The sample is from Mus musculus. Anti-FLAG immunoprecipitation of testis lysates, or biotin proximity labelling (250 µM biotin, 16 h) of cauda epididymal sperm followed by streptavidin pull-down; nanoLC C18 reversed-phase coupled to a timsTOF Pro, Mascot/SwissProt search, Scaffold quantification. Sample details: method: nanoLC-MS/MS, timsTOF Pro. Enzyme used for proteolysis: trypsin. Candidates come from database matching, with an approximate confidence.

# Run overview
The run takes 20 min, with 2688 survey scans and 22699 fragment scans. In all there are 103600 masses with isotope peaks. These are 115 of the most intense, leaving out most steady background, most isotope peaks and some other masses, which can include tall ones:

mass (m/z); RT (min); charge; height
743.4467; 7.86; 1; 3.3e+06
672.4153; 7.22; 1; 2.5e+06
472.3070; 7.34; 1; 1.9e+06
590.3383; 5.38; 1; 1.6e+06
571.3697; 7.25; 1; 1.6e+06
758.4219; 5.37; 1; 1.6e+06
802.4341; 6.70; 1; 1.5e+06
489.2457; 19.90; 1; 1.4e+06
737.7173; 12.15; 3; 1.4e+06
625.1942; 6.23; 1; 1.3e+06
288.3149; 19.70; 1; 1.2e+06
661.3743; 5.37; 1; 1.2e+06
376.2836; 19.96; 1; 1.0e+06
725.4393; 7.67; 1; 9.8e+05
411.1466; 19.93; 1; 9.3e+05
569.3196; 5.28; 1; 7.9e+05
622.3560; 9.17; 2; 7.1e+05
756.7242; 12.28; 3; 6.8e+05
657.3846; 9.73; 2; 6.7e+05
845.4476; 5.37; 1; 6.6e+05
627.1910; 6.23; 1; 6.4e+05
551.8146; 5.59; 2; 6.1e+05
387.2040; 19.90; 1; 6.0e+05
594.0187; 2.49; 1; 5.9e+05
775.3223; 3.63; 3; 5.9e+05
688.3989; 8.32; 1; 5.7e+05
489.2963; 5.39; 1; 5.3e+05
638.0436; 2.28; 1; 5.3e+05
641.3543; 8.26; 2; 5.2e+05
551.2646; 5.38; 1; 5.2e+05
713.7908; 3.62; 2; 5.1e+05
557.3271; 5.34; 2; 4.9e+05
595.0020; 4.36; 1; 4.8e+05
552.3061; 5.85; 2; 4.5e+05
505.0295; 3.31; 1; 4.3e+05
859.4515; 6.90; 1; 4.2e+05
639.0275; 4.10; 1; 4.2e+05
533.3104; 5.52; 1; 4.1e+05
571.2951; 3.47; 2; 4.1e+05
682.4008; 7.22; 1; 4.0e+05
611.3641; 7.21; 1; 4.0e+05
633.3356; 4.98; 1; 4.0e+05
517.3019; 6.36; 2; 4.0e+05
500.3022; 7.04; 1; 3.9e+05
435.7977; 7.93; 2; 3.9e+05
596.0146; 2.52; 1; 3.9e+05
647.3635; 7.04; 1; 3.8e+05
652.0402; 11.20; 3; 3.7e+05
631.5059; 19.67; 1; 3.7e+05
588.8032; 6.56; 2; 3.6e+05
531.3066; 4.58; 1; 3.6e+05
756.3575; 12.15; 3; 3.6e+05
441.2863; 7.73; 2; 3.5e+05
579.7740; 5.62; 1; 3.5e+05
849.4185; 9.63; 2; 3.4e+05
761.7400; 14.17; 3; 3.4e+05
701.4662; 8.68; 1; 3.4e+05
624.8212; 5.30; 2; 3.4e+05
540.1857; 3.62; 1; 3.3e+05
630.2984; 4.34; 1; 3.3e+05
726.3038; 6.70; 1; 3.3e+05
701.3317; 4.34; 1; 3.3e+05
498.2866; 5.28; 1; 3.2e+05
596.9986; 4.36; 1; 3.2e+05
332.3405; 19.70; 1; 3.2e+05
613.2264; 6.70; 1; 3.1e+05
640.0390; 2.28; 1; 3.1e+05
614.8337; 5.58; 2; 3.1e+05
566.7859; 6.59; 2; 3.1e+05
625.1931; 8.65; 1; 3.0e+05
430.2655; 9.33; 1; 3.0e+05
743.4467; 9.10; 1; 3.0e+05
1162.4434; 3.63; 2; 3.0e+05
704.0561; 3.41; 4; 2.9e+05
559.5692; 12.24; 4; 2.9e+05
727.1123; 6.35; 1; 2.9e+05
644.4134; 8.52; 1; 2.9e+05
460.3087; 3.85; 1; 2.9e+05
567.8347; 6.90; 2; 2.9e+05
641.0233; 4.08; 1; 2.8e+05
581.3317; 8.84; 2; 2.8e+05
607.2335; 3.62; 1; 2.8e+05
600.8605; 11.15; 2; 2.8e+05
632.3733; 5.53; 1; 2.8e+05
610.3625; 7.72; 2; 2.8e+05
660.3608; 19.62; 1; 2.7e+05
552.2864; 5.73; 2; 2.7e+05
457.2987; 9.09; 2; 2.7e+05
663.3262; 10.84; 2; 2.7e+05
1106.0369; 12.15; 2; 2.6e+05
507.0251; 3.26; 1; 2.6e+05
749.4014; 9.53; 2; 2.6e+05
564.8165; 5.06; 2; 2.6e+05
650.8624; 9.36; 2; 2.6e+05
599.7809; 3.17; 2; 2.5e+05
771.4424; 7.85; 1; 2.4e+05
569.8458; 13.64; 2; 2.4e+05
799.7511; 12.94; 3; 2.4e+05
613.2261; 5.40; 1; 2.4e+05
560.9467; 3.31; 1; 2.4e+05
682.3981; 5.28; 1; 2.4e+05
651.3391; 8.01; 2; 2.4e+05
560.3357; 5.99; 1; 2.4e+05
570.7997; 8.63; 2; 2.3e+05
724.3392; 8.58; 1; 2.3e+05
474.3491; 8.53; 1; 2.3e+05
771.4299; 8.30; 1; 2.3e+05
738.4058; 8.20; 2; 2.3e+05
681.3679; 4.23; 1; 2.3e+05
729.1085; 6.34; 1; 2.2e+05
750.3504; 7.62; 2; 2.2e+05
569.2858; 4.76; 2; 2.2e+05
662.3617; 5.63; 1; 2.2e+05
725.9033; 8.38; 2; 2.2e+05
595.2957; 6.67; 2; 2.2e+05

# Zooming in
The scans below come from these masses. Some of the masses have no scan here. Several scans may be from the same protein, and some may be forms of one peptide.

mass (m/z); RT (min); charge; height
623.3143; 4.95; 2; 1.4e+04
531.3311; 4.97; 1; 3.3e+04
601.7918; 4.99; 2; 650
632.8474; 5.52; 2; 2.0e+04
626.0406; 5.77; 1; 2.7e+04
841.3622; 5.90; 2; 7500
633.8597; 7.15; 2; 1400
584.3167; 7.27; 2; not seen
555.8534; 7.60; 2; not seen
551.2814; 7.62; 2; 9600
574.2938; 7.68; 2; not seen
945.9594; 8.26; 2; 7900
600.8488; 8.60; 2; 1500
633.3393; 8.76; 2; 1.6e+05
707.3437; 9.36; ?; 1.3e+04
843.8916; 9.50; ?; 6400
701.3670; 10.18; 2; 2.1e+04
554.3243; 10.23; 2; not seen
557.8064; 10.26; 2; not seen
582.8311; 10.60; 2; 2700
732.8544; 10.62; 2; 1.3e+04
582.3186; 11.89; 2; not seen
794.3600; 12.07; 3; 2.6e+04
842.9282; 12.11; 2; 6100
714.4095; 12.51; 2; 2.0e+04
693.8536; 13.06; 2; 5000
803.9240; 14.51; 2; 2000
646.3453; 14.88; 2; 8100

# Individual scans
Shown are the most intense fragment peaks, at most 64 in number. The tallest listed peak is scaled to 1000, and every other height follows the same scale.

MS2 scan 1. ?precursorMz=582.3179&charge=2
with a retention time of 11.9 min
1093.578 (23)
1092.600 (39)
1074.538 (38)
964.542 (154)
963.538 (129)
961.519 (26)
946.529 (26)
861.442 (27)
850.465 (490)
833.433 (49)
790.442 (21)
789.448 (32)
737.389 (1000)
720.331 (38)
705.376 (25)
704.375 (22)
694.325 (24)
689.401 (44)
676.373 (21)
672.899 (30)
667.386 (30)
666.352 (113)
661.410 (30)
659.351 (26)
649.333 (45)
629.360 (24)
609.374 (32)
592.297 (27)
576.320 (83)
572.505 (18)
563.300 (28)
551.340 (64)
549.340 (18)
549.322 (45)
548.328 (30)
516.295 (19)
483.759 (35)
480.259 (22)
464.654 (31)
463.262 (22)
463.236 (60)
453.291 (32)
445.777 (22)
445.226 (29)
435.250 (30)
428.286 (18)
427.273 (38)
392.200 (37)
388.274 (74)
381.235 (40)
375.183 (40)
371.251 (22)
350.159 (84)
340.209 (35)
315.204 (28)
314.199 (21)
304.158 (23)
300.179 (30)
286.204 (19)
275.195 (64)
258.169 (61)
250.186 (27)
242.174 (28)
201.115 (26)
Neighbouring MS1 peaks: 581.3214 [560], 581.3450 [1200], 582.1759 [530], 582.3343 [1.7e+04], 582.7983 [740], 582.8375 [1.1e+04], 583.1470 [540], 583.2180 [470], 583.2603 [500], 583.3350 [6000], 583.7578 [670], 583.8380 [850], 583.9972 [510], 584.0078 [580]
Proposed peptide: AELLADYLQK (98%)
Matched peaks:
- 649.33: y5-NH3
- 666.35: y5
- 737.39: y6
- 833.43: y7-NH3
- 850.47: y7
- 946.53: y8-NH3
- 963.54: y8
- 964.54: y8 M+1
- 1092.60: y9

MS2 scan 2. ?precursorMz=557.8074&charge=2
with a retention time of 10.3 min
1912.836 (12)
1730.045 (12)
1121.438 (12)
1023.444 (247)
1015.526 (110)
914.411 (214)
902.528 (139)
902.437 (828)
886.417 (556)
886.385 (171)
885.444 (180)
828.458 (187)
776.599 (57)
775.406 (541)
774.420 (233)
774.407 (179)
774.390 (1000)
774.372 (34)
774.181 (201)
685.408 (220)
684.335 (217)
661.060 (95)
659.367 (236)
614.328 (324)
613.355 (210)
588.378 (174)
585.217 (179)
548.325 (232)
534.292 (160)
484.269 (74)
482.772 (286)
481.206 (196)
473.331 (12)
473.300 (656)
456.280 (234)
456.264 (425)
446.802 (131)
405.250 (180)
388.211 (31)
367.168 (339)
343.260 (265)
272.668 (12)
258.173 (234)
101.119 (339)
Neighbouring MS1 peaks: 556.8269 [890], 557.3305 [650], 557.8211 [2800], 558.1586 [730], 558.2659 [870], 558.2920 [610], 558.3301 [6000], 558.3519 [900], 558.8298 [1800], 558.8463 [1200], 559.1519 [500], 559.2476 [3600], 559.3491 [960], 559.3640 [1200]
Proposed peptide: VLQDWNALR (30%); else VIGAGKSW[Dioxidation]HK (25%)
Matched peaks, taking the likeliest candidate:
- 456.26: y4-NH3
- 659.37: y5
- 774.39: y6
- 902.44: y7
- 1015.53: y8

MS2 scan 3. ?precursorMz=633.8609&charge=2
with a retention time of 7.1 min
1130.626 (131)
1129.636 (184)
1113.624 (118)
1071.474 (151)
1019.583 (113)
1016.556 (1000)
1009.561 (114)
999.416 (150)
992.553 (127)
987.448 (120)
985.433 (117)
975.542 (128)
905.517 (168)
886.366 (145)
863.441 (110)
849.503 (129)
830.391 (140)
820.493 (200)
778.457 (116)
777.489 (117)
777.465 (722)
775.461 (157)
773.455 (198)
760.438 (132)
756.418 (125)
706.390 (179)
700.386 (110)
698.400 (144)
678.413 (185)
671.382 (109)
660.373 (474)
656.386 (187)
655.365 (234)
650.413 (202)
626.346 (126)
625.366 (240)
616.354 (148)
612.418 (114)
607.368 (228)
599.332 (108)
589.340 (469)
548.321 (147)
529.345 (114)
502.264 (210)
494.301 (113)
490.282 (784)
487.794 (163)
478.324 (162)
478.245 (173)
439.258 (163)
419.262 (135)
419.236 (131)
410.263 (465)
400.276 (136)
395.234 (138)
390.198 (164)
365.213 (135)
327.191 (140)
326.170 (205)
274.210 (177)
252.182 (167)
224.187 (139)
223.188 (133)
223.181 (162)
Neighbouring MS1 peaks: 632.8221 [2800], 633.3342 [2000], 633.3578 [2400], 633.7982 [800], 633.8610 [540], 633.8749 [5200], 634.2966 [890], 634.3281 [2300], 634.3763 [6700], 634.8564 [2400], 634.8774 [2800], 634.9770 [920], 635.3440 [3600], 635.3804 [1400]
Proposed peptide: HIGSVLAVAGSQK (99%)
Matched peaks:
- 589.34: y6
- 607.37: b6
- 660.37: y7
- 756.42: y8-NH3
- 773.46: y8
- 777.47: b8
- 905.52: b10
- 992.55: b11
- 1016.56: y11
- 1129.64: y12

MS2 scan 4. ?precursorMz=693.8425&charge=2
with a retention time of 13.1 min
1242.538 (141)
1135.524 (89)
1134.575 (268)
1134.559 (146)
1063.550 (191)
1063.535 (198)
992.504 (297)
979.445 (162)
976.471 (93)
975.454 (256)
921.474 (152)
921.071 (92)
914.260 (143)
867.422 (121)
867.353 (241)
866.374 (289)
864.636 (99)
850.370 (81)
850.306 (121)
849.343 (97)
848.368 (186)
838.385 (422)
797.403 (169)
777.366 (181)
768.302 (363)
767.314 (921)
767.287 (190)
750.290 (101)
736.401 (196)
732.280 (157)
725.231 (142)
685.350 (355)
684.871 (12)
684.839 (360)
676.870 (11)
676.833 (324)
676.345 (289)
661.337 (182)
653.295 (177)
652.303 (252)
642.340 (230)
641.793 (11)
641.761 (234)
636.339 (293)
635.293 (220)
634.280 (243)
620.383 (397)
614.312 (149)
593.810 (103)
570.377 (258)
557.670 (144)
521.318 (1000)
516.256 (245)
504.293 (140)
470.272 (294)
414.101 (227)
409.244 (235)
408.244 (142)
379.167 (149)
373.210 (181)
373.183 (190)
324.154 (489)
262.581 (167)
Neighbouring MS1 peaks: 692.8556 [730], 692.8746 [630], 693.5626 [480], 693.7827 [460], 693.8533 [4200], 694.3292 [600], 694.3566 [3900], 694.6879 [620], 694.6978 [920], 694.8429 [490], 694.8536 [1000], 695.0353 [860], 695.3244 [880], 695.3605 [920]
Proposed peptide: DHAAAWDVIFNK (99%)
Matched peaks:
- 521.32: y4
- 620.38: y5
- 634.28: b6-H2O
- 636.34: y11(2+)
- 684.84: p-H2O(2+)
- 767.31: b7
- 848.37: b8-H2O
- 866.37: b8
- 921.47: y7
- 979.45: b9
- 992.50: y8
- 1063.55: y9
- 1134.58: y10

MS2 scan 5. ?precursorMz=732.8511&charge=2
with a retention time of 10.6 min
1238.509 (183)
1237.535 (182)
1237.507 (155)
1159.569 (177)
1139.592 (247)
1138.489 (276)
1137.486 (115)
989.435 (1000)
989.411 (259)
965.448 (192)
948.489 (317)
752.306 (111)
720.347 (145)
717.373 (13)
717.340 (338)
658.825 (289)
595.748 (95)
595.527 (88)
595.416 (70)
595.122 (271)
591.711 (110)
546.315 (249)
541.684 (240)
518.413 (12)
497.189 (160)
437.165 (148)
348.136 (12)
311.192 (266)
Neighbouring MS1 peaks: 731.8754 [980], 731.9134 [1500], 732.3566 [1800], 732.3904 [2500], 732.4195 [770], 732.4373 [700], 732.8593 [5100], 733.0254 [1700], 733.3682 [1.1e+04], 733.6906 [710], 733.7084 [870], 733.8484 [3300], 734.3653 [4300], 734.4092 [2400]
Proposed peptide: NLTFPGDEDLSEK (90%)
Matched peaks:
- 720.35: y6
- 989.41: b9
- 989.44: y9
- 1237.54: y11

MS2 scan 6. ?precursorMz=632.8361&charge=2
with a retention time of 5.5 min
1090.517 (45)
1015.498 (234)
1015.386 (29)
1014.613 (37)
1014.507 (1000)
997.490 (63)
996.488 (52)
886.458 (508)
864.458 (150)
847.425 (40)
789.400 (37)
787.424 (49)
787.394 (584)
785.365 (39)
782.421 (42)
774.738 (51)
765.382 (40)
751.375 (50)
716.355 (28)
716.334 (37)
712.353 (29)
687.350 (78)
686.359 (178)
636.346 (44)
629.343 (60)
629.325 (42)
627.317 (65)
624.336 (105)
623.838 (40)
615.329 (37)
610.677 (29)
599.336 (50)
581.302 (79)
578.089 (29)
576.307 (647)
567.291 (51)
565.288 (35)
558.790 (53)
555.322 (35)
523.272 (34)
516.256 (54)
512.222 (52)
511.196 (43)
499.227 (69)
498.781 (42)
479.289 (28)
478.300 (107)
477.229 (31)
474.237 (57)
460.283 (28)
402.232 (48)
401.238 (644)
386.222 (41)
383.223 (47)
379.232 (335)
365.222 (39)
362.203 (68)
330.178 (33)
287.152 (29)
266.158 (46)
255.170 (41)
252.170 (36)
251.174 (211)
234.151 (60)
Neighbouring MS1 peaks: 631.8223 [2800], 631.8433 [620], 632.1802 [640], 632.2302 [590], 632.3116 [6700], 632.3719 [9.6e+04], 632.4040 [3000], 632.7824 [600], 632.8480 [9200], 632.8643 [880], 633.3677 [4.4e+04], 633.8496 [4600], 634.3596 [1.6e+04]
Proposed peptide: IHQVTGLDPER (99%)
Matched peaks:
- 567.29: y10-H2O(2+)
- 623.84: p-H2O(2+)
- 629.33: y5
- 636.35: b6
- 787.39: y7
- 847.43: b8-NH3
- 864.46: b8
- 886.46: y8
- 997.49: y9-NH3
- 1014.51: y9

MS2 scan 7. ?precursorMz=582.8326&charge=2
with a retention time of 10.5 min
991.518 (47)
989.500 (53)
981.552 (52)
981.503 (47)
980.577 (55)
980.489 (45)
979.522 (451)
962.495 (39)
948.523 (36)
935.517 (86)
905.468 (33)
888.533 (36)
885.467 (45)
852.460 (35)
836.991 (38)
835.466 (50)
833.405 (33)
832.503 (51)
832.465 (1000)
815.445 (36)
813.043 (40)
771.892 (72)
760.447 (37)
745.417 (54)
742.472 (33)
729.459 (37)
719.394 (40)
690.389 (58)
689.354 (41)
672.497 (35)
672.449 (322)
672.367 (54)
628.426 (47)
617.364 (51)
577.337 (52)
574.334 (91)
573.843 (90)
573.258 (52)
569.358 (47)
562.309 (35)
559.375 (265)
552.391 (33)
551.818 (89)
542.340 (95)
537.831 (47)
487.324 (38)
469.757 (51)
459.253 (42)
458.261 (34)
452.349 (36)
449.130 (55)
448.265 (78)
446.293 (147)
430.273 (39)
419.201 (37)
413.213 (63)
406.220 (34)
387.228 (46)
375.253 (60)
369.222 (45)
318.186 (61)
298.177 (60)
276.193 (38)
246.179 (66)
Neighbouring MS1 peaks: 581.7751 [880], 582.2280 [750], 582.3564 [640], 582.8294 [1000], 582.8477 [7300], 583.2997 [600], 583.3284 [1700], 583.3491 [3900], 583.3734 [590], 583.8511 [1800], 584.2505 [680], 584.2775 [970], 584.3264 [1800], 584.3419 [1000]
Proposed peptide: no confident match

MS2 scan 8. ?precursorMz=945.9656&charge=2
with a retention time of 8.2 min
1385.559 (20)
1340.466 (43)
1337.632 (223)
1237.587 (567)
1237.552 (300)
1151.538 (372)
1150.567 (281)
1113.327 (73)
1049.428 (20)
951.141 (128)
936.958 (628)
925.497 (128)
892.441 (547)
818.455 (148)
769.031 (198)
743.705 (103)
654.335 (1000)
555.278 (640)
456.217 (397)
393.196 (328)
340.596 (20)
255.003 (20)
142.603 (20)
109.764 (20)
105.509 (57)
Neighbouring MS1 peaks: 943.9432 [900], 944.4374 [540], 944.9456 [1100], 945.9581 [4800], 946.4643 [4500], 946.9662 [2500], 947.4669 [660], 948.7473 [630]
Proposed peptide: C[Carbamidomethyl]PTPVVSPPSTNPPSEPK (60%)
Matched peaks:
- 654.34: b6
- 936.96: p-H2O(2+)
- 1150.57: y11
- 1237.59: b12

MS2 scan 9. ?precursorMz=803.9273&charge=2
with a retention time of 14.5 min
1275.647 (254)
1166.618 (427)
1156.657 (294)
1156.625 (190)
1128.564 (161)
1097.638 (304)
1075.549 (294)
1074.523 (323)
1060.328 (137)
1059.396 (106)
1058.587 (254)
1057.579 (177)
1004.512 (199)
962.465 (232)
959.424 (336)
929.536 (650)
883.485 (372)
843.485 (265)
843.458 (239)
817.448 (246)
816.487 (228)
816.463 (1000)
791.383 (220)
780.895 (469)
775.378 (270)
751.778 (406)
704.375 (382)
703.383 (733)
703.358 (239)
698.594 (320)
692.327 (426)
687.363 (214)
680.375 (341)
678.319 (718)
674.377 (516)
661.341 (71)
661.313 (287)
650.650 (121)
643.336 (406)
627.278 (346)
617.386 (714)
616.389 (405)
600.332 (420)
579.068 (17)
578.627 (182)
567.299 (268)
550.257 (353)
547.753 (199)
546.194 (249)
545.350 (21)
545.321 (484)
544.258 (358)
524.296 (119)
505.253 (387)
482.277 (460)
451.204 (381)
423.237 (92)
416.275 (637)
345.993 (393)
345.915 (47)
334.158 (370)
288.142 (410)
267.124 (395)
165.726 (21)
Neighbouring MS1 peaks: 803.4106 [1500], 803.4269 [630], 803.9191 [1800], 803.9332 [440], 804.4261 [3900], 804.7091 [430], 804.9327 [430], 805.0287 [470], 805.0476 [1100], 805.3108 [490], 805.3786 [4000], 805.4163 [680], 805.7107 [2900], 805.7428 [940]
Proposed peptide: YSEAVQLLSAELQR (90%)
Matched peaks:
- 550.26: b5
- 678.32: b6
- 703.38: y6
- 791.38: b7
- 816.46: y7
- 929.54: y8
- 1156.66: y10

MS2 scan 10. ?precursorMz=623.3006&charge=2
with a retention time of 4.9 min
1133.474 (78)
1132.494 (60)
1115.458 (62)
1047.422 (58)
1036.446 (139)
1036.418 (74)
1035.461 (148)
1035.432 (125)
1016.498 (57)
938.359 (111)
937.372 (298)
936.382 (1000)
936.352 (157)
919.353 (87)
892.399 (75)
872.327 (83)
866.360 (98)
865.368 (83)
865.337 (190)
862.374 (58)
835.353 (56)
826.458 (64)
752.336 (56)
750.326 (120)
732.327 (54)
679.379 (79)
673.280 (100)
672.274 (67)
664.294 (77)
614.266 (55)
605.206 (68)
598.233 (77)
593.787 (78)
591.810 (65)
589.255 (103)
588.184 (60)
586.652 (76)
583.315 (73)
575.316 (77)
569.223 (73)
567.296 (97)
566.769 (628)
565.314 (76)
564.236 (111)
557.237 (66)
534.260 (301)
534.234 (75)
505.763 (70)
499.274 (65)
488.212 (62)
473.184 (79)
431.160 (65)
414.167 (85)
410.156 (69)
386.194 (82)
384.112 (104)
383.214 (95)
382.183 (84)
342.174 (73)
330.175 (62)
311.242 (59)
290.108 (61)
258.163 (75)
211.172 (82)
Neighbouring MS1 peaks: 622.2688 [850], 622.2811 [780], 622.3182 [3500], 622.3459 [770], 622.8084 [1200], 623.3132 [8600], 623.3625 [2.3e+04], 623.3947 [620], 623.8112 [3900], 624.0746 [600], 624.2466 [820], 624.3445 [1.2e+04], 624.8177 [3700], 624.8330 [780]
Proposed peptide: LPVADSEAC[Carbamidomethyl]QR (99%)
Matched peaks:
- 583.32: b6
- 750.33: y6
- 865.34: y7
- 919.35: y8-NH3
- 936.38: y8
- 1035.46: y9
- 1115.46: y10-NH3
- 1132.49: y10

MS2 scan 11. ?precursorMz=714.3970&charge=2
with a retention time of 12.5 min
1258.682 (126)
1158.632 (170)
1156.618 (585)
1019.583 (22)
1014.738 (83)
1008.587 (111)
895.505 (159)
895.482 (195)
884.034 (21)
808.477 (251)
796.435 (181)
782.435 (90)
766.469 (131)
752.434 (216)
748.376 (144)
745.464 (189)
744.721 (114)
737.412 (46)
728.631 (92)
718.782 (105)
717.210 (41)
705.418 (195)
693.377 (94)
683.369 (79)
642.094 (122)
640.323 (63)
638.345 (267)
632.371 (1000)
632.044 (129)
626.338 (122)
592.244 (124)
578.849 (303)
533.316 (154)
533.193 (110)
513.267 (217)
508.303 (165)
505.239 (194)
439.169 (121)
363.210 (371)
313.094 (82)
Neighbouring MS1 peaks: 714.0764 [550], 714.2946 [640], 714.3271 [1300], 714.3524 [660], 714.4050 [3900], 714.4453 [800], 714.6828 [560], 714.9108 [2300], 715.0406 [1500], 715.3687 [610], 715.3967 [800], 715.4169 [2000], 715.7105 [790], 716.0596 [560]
Proposed peptide: VLGPGSDGIVVTWK (90%)
Matched peaks:
- 533.32: y4
- 632.37: y5
- 745.46: y6
- 796.44: b9
- 895.48: b10
- 1158.63: y11

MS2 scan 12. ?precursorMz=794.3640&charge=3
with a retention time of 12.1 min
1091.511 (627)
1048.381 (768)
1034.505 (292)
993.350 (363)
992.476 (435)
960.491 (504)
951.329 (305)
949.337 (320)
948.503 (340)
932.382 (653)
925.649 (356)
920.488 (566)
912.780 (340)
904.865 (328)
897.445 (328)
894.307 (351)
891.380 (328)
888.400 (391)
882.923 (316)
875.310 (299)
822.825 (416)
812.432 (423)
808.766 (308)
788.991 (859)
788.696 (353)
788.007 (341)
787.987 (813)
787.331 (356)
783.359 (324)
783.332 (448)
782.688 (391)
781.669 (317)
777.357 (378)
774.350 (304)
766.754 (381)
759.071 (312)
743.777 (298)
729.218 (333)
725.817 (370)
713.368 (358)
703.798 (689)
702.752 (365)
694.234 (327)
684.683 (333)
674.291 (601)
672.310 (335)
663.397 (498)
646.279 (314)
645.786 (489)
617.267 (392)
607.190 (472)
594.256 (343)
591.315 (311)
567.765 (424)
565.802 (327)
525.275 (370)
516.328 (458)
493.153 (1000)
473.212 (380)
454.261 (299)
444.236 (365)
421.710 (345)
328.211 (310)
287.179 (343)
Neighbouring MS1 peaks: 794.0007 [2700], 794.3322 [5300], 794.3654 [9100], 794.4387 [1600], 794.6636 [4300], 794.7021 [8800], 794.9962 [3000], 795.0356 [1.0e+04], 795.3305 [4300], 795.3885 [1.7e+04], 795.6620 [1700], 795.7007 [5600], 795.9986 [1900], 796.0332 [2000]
Proposed peptide: TC[Carbamidomethyl]LRSRGTTEMPQPC[Carbamidomethyl]EAEEK as its M+1 isotope (25%); else QAW[Trp->Kynurenin]KSYSHVDVM[Oxidation]QNIMDPDP (15%); else QAW[Trp->Kynurenin]KSYSHVDVMQNIM[Oxidation]DPDP (5%)
Matched peaks, taking the likeliest candidate:
- 674.29: y11(2+)
- 888.40: b15(2+)

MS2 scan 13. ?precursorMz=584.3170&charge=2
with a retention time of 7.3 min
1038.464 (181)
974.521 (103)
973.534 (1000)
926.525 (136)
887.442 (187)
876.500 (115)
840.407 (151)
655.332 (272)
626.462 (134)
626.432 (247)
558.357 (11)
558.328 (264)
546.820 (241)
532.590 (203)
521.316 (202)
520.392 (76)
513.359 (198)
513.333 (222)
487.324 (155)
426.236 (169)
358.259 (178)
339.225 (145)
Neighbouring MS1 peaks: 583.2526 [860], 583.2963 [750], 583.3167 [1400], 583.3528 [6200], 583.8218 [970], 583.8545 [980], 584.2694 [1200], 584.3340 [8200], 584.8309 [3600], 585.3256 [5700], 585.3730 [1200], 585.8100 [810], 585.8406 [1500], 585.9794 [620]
Proposed peptide: GHPSYLPLQR (90%)
Matched peaks:
- 655.33: b6
- 876.50: y7
- 973.53: y8

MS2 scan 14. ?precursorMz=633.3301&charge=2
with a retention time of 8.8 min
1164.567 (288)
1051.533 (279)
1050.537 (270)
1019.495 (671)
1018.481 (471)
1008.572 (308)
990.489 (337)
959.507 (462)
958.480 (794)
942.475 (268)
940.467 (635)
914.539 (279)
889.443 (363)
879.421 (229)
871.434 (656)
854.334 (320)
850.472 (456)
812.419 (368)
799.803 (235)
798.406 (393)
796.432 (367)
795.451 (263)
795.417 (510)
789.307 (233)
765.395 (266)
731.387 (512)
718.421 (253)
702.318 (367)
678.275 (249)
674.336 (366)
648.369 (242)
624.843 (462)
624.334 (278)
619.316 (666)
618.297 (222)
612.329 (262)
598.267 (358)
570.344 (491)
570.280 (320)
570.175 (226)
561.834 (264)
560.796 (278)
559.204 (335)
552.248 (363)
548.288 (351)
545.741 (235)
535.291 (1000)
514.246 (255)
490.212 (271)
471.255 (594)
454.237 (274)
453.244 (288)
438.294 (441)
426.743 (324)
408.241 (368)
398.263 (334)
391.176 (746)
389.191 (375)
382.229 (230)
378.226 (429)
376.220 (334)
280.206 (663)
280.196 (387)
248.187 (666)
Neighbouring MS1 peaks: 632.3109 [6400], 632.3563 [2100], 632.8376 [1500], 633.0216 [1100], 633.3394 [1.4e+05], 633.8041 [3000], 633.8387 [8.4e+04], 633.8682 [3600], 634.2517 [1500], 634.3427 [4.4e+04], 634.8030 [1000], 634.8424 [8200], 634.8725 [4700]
Proposed peptide: H[Carbamidomethyl]IYFITGETK (40%); else [Carbamidomethyl]-HIYFITGETK (30%)
Matched peaks, taking the likeliest candidate:
- 618.30: b4
- 731.39: b5
- 795.42: y7
- 871.43: b7-H2O
- 889.44: b7
- 940.47: y8-H2O
- 958.48: y8
- 990.49: a8
- 1018.48: b8

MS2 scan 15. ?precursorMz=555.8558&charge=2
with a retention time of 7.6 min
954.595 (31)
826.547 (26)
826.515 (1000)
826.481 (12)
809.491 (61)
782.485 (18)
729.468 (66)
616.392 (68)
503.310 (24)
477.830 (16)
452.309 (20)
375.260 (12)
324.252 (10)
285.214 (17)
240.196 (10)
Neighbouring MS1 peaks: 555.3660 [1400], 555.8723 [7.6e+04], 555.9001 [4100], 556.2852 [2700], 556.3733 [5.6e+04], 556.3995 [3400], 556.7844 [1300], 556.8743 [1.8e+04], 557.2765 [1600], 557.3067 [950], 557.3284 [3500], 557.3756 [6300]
Proposed peptide: RKIQLLPSR (55%)
Matched peaks:
- 809.49: y7-NH3
- 826.52: y7
- 954.60: y8

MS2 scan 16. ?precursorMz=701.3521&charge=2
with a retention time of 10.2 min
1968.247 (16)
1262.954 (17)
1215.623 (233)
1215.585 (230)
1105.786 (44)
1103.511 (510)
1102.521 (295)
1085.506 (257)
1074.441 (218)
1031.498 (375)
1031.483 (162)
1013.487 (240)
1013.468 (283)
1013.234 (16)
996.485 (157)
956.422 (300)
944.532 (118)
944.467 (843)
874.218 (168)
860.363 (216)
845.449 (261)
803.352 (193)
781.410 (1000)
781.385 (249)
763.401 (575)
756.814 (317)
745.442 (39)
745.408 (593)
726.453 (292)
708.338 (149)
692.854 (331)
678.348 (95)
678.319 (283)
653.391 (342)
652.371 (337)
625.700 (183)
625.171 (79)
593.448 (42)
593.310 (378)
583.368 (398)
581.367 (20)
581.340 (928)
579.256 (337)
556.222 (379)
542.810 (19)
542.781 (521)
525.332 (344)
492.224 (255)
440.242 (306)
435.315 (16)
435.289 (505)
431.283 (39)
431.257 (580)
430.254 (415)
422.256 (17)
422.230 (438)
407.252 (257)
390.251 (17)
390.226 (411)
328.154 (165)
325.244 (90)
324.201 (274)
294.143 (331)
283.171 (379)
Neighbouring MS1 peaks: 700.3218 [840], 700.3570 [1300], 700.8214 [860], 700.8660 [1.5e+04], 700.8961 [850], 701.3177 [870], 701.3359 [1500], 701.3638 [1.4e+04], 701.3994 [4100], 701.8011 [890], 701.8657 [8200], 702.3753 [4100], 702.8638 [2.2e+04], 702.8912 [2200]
Proposed peptide: EGLASYEAGYTLK (99%)
Matched peaks:
- 581.34: y5
- 652.37: y6
- 763.40: y7-H2O
- 781.41: y7
- 803.35: b8-H2O
- 860.36: b9-H2O
- 944.47: y8
- 1013.49: y9-H2O
- 1031.50: y9
- 1085.51: y10-NH3
- 1102.52: y10
- 1215.62: y11

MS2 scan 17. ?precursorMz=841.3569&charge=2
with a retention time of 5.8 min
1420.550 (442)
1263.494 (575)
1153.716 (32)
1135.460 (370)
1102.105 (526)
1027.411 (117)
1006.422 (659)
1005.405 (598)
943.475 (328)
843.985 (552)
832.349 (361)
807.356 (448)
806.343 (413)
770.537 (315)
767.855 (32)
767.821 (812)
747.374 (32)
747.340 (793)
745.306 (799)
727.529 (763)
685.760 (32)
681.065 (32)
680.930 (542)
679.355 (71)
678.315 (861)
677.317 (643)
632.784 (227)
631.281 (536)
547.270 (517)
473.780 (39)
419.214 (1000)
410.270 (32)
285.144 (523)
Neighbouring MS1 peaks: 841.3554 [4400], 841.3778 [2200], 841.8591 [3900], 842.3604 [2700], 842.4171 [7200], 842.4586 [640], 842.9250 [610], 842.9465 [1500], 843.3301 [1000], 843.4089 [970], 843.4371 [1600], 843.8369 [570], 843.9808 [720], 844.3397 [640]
Proposed peptide: FPSSQEAEEASSC[Carbamidomethyl]PR (90%)
Matched peaks:
- 767.82: y14(2+)
- 806.34: y7
- 832.35: p-H2O(2+)
- 1005.41: b9
- 1006.42: y9
- 1135.46: y10
- 1420.55: y13-NH3

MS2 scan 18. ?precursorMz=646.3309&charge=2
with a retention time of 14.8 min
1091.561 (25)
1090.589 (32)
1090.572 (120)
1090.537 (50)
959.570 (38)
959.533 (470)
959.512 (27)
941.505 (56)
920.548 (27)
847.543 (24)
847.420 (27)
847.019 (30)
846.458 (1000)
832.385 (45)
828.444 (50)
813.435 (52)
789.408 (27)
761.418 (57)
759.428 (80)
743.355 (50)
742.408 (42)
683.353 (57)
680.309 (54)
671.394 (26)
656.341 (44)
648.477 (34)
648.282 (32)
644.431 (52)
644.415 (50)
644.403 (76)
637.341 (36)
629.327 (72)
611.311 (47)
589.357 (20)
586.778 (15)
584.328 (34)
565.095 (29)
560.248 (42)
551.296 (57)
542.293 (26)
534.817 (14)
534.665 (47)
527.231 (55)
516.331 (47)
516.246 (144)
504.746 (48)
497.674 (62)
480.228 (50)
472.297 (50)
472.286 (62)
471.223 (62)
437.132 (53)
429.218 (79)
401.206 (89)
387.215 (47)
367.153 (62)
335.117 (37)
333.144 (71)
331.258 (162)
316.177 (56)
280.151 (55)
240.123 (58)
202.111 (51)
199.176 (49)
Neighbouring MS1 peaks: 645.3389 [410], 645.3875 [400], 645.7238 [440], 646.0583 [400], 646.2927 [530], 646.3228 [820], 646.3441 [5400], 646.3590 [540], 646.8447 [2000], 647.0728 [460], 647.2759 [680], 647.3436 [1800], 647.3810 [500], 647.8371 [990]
Proposed peptide: SNMISDLAELAK (99%)
Matched peaks:
- 644.40: y6
- 742.41: y7-NH3
- 759.43: y7
- 828.44: y8-H2O
- 832.39: b8
- 846.46: y8
- 959.53: y9
- 1090.59: y10

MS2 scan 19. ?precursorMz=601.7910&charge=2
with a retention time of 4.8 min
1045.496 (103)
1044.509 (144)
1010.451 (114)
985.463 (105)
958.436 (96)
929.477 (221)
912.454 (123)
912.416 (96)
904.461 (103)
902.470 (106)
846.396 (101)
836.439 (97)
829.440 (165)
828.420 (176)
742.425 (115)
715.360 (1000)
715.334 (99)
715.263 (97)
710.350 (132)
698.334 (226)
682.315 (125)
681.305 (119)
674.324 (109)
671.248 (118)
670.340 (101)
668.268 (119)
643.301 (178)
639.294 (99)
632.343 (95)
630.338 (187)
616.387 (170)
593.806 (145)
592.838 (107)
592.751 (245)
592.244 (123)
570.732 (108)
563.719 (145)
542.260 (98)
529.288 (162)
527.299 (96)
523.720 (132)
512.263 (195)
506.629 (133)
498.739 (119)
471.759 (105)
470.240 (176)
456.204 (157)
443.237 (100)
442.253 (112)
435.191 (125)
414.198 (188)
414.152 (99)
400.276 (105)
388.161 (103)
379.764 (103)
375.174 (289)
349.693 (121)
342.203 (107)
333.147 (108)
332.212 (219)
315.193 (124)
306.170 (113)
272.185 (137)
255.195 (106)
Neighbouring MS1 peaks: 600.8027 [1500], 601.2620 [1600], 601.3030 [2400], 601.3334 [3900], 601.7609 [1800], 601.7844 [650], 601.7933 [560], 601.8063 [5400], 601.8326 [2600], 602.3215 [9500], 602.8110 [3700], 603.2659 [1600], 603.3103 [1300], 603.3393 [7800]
Proposed peptide: no reliable match

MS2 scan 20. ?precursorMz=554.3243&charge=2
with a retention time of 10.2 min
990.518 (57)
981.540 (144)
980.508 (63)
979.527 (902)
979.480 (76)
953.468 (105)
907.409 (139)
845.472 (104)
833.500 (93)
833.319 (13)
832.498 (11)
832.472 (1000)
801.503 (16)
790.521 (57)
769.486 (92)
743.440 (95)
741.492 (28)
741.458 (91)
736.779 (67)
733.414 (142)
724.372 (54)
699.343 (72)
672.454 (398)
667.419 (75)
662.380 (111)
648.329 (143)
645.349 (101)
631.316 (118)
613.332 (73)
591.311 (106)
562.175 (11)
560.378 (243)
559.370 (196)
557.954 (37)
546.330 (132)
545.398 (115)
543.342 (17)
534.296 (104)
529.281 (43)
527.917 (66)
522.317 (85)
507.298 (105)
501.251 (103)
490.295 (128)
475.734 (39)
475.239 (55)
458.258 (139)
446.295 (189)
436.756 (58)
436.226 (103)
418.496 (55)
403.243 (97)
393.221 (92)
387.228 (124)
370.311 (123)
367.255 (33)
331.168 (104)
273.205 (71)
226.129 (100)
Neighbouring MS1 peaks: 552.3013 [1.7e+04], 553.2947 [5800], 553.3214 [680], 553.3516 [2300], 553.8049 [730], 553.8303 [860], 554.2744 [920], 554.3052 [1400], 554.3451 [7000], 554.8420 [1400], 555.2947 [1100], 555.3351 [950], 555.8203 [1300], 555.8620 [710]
Proposed peptide: KFC[Carbamidomethyl]LLAVTR (95%)
Matched peaks:
- 458.26: b8-H2O(2+)
- 559.37: y5
- 645.35: b5-NH3
- 662.38: b5
- 672.45: y6
- 733.41: b6
- 832.47: b7
- 979.53: y8

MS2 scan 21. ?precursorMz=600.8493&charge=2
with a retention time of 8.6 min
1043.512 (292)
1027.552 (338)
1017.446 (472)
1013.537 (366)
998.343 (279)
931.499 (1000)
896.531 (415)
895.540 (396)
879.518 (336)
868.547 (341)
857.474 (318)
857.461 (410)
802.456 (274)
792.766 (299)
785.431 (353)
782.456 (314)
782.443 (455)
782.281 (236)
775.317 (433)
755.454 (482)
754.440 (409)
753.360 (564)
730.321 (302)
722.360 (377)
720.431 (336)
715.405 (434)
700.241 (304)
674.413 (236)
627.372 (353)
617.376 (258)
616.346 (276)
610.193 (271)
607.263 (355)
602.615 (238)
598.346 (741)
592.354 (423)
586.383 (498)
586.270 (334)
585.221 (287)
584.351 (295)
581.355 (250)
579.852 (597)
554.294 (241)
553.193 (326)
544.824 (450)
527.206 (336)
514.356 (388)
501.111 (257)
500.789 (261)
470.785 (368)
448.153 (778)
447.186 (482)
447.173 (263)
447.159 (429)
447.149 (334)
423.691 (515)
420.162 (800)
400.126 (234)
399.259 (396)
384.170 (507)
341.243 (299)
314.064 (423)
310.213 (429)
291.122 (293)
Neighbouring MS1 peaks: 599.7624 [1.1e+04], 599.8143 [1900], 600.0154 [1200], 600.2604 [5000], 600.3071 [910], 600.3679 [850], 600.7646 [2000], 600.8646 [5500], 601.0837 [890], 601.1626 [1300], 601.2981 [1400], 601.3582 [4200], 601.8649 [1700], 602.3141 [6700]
Proposed peptide: LREQALALMR (90%)
Matched peaks:
- 674.41: y6
- 782.46: b7
- 785.43: y7-NH3
- 802.46: y7
- 895.54: b8
- 931.50: y8

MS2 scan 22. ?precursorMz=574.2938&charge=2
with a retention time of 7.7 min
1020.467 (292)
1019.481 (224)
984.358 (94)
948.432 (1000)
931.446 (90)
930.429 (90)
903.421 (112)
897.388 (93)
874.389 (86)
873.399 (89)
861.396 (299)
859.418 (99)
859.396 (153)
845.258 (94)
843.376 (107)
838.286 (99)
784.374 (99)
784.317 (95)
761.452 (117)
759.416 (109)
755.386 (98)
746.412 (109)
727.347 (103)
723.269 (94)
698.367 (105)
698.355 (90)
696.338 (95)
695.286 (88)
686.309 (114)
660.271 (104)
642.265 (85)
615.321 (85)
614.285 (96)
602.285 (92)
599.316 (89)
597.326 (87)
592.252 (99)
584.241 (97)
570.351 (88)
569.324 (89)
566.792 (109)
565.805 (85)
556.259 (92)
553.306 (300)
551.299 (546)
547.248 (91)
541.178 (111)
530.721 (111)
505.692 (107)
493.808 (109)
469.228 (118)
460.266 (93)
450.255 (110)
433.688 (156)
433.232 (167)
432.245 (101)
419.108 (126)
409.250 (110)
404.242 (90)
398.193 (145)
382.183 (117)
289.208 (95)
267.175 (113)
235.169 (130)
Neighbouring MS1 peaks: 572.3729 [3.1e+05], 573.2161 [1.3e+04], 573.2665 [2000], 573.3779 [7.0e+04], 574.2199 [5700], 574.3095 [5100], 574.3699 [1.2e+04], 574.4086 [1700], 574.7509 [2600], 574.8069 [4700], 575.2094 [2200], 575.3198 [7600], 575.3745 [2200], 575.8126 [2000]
Proposed peptide: KASYFFDAAK (98%)
Matched peaks:
- 698.36: y6
- 727.35: b6-NH3
- 859.40: b7
- 930.43: b8
- 948.43: y8
- 1019.48: y9

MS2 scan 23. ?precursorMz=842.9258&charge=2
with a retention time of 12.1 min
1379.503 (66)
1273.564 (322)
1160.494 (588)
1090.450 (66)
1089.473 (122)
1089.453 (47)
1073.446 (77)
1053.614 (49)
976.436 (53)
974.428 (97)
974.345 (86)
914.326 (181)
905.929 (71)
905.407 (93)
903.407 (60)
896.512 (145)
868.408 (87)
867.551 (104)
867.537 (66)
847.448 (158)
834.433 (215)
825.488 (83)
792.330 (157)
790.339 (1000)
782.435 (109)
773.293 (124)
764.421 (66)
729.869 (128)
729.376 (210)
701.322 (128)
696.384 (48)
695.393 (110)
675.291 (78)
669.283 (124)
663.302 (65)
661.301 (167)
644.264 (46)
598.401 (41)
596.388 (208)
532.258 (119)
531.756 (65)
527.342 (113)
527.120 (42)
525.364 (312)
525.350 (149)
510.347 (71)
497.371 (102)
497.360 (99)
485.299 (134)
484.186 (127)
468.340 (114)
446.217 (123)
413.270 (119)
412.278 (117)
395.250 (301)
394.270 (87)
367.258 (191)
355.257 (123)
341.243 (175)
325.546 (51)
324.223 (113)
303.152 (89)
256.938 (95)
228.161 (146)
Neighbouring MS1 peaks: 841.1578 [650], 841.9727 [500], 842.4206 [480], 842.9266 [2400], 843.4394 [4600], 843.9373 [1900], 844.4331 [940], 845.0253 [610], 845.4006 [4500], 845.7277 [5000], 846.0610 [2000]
Proposed peptide: QVIALADAIEENQDR (90%)
Matched peaks:
- 525.35: b5
- 532.26: y4
- 596.39: b6
- 644.26: y5-NH3
- 661.30: y5
- 729.38: y13(2+)
- 764.42: b8-H2O
- 773.29: y6-NH3
- 782.44: b8
- 790.34: y6
- 834.43: p-NH3(2+)
- 903.41: y7
- 1089.47: y9

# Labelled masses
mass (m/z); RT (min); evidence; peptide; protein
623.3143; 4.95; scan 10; LPVADSEAC[Carbamidomethyl]QR; C1ra
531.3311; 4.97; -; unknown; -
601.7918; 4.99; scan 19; unknown; -
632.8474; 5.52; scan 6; IHQVTGLDPER; Lrrc23
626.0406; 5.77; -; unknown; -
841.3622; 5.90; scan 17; FPSSQEAEEASSC[Carbamidomethyl]PR; Tesmin
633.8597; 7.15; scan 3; HIGSVLAVAGSQK; Wdr35
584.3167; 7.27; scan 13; GHPSYLPLQR; Wdr62
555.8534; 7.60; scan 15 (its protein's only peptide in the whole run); RKIQLLPSR (uncertain); Pom121, if the peptide is right (rests on one peptide)
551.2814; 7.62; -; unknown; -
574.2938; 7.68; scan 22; KASYFFDAAK; Wdr35
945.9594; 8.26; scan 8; C[Carbamidomethyl]PTPVVSPPSTNPPSEPK (uncertain); Ly6k, if the peptide is right
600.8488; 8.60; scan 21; LREQALALMR; Dpep3
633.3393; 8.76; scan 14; H[Carbamidomethyl]IYFITGETK (only a guess); Hsp90aa1, if the peptide is right
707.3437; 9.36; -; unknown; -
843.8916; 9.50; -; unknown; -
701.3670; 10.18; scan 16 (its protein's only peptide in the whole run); EGLASYEAGYTLK; Rnf17 (rests on one peptide)
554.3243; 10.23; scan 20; KFC[Carbamidomethyl]LLAVTR; Ly6k
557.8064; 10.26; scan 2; VLQDWNALR (only a guess); Ubr5, if the peptide is right
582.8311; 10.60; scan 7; unknown; -
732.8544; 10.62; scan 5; NLTFPGDEDLSEK; Lrrc46
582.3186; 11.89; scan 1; AELLADYLQK; Mdh1b
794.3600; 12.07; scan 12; TC[Carbamidomethyl]LRSRGTTEMPQPC[Carbamidomethyl]EAEEK as its M+1 isotope (only a guess); -
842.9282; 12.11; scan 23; QVIALADAIEENQDR; Bbs9
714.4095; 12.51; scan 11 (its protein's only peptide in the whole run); VLGPGSDGIVVTWK; Trio (rests on one peptide)
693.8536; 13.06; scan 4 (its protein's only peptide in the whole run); DHAAAWDVIFNK; Cyp11a1 (rests on one peptide)
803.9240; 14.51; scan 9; YSEAVQLLSAELQR; Ift70a2 (or a close relative)
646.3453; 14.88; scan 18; SNMISDLAELAK; Lrrc23

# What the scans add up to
- Scans 3 and 22: 2 peptides of WD repeat-containing protein 35 (Wdr35, Q8BND3). These scans cover residues 263-275 and 939-948 of its 1181 residues.
- Scans 6 and 18: 2 peptides of Leucine-rich repeat-containing protein 23 (Lrrc23, O35125). These scans cover residues 164-174 and 251-262 of its 340 residues.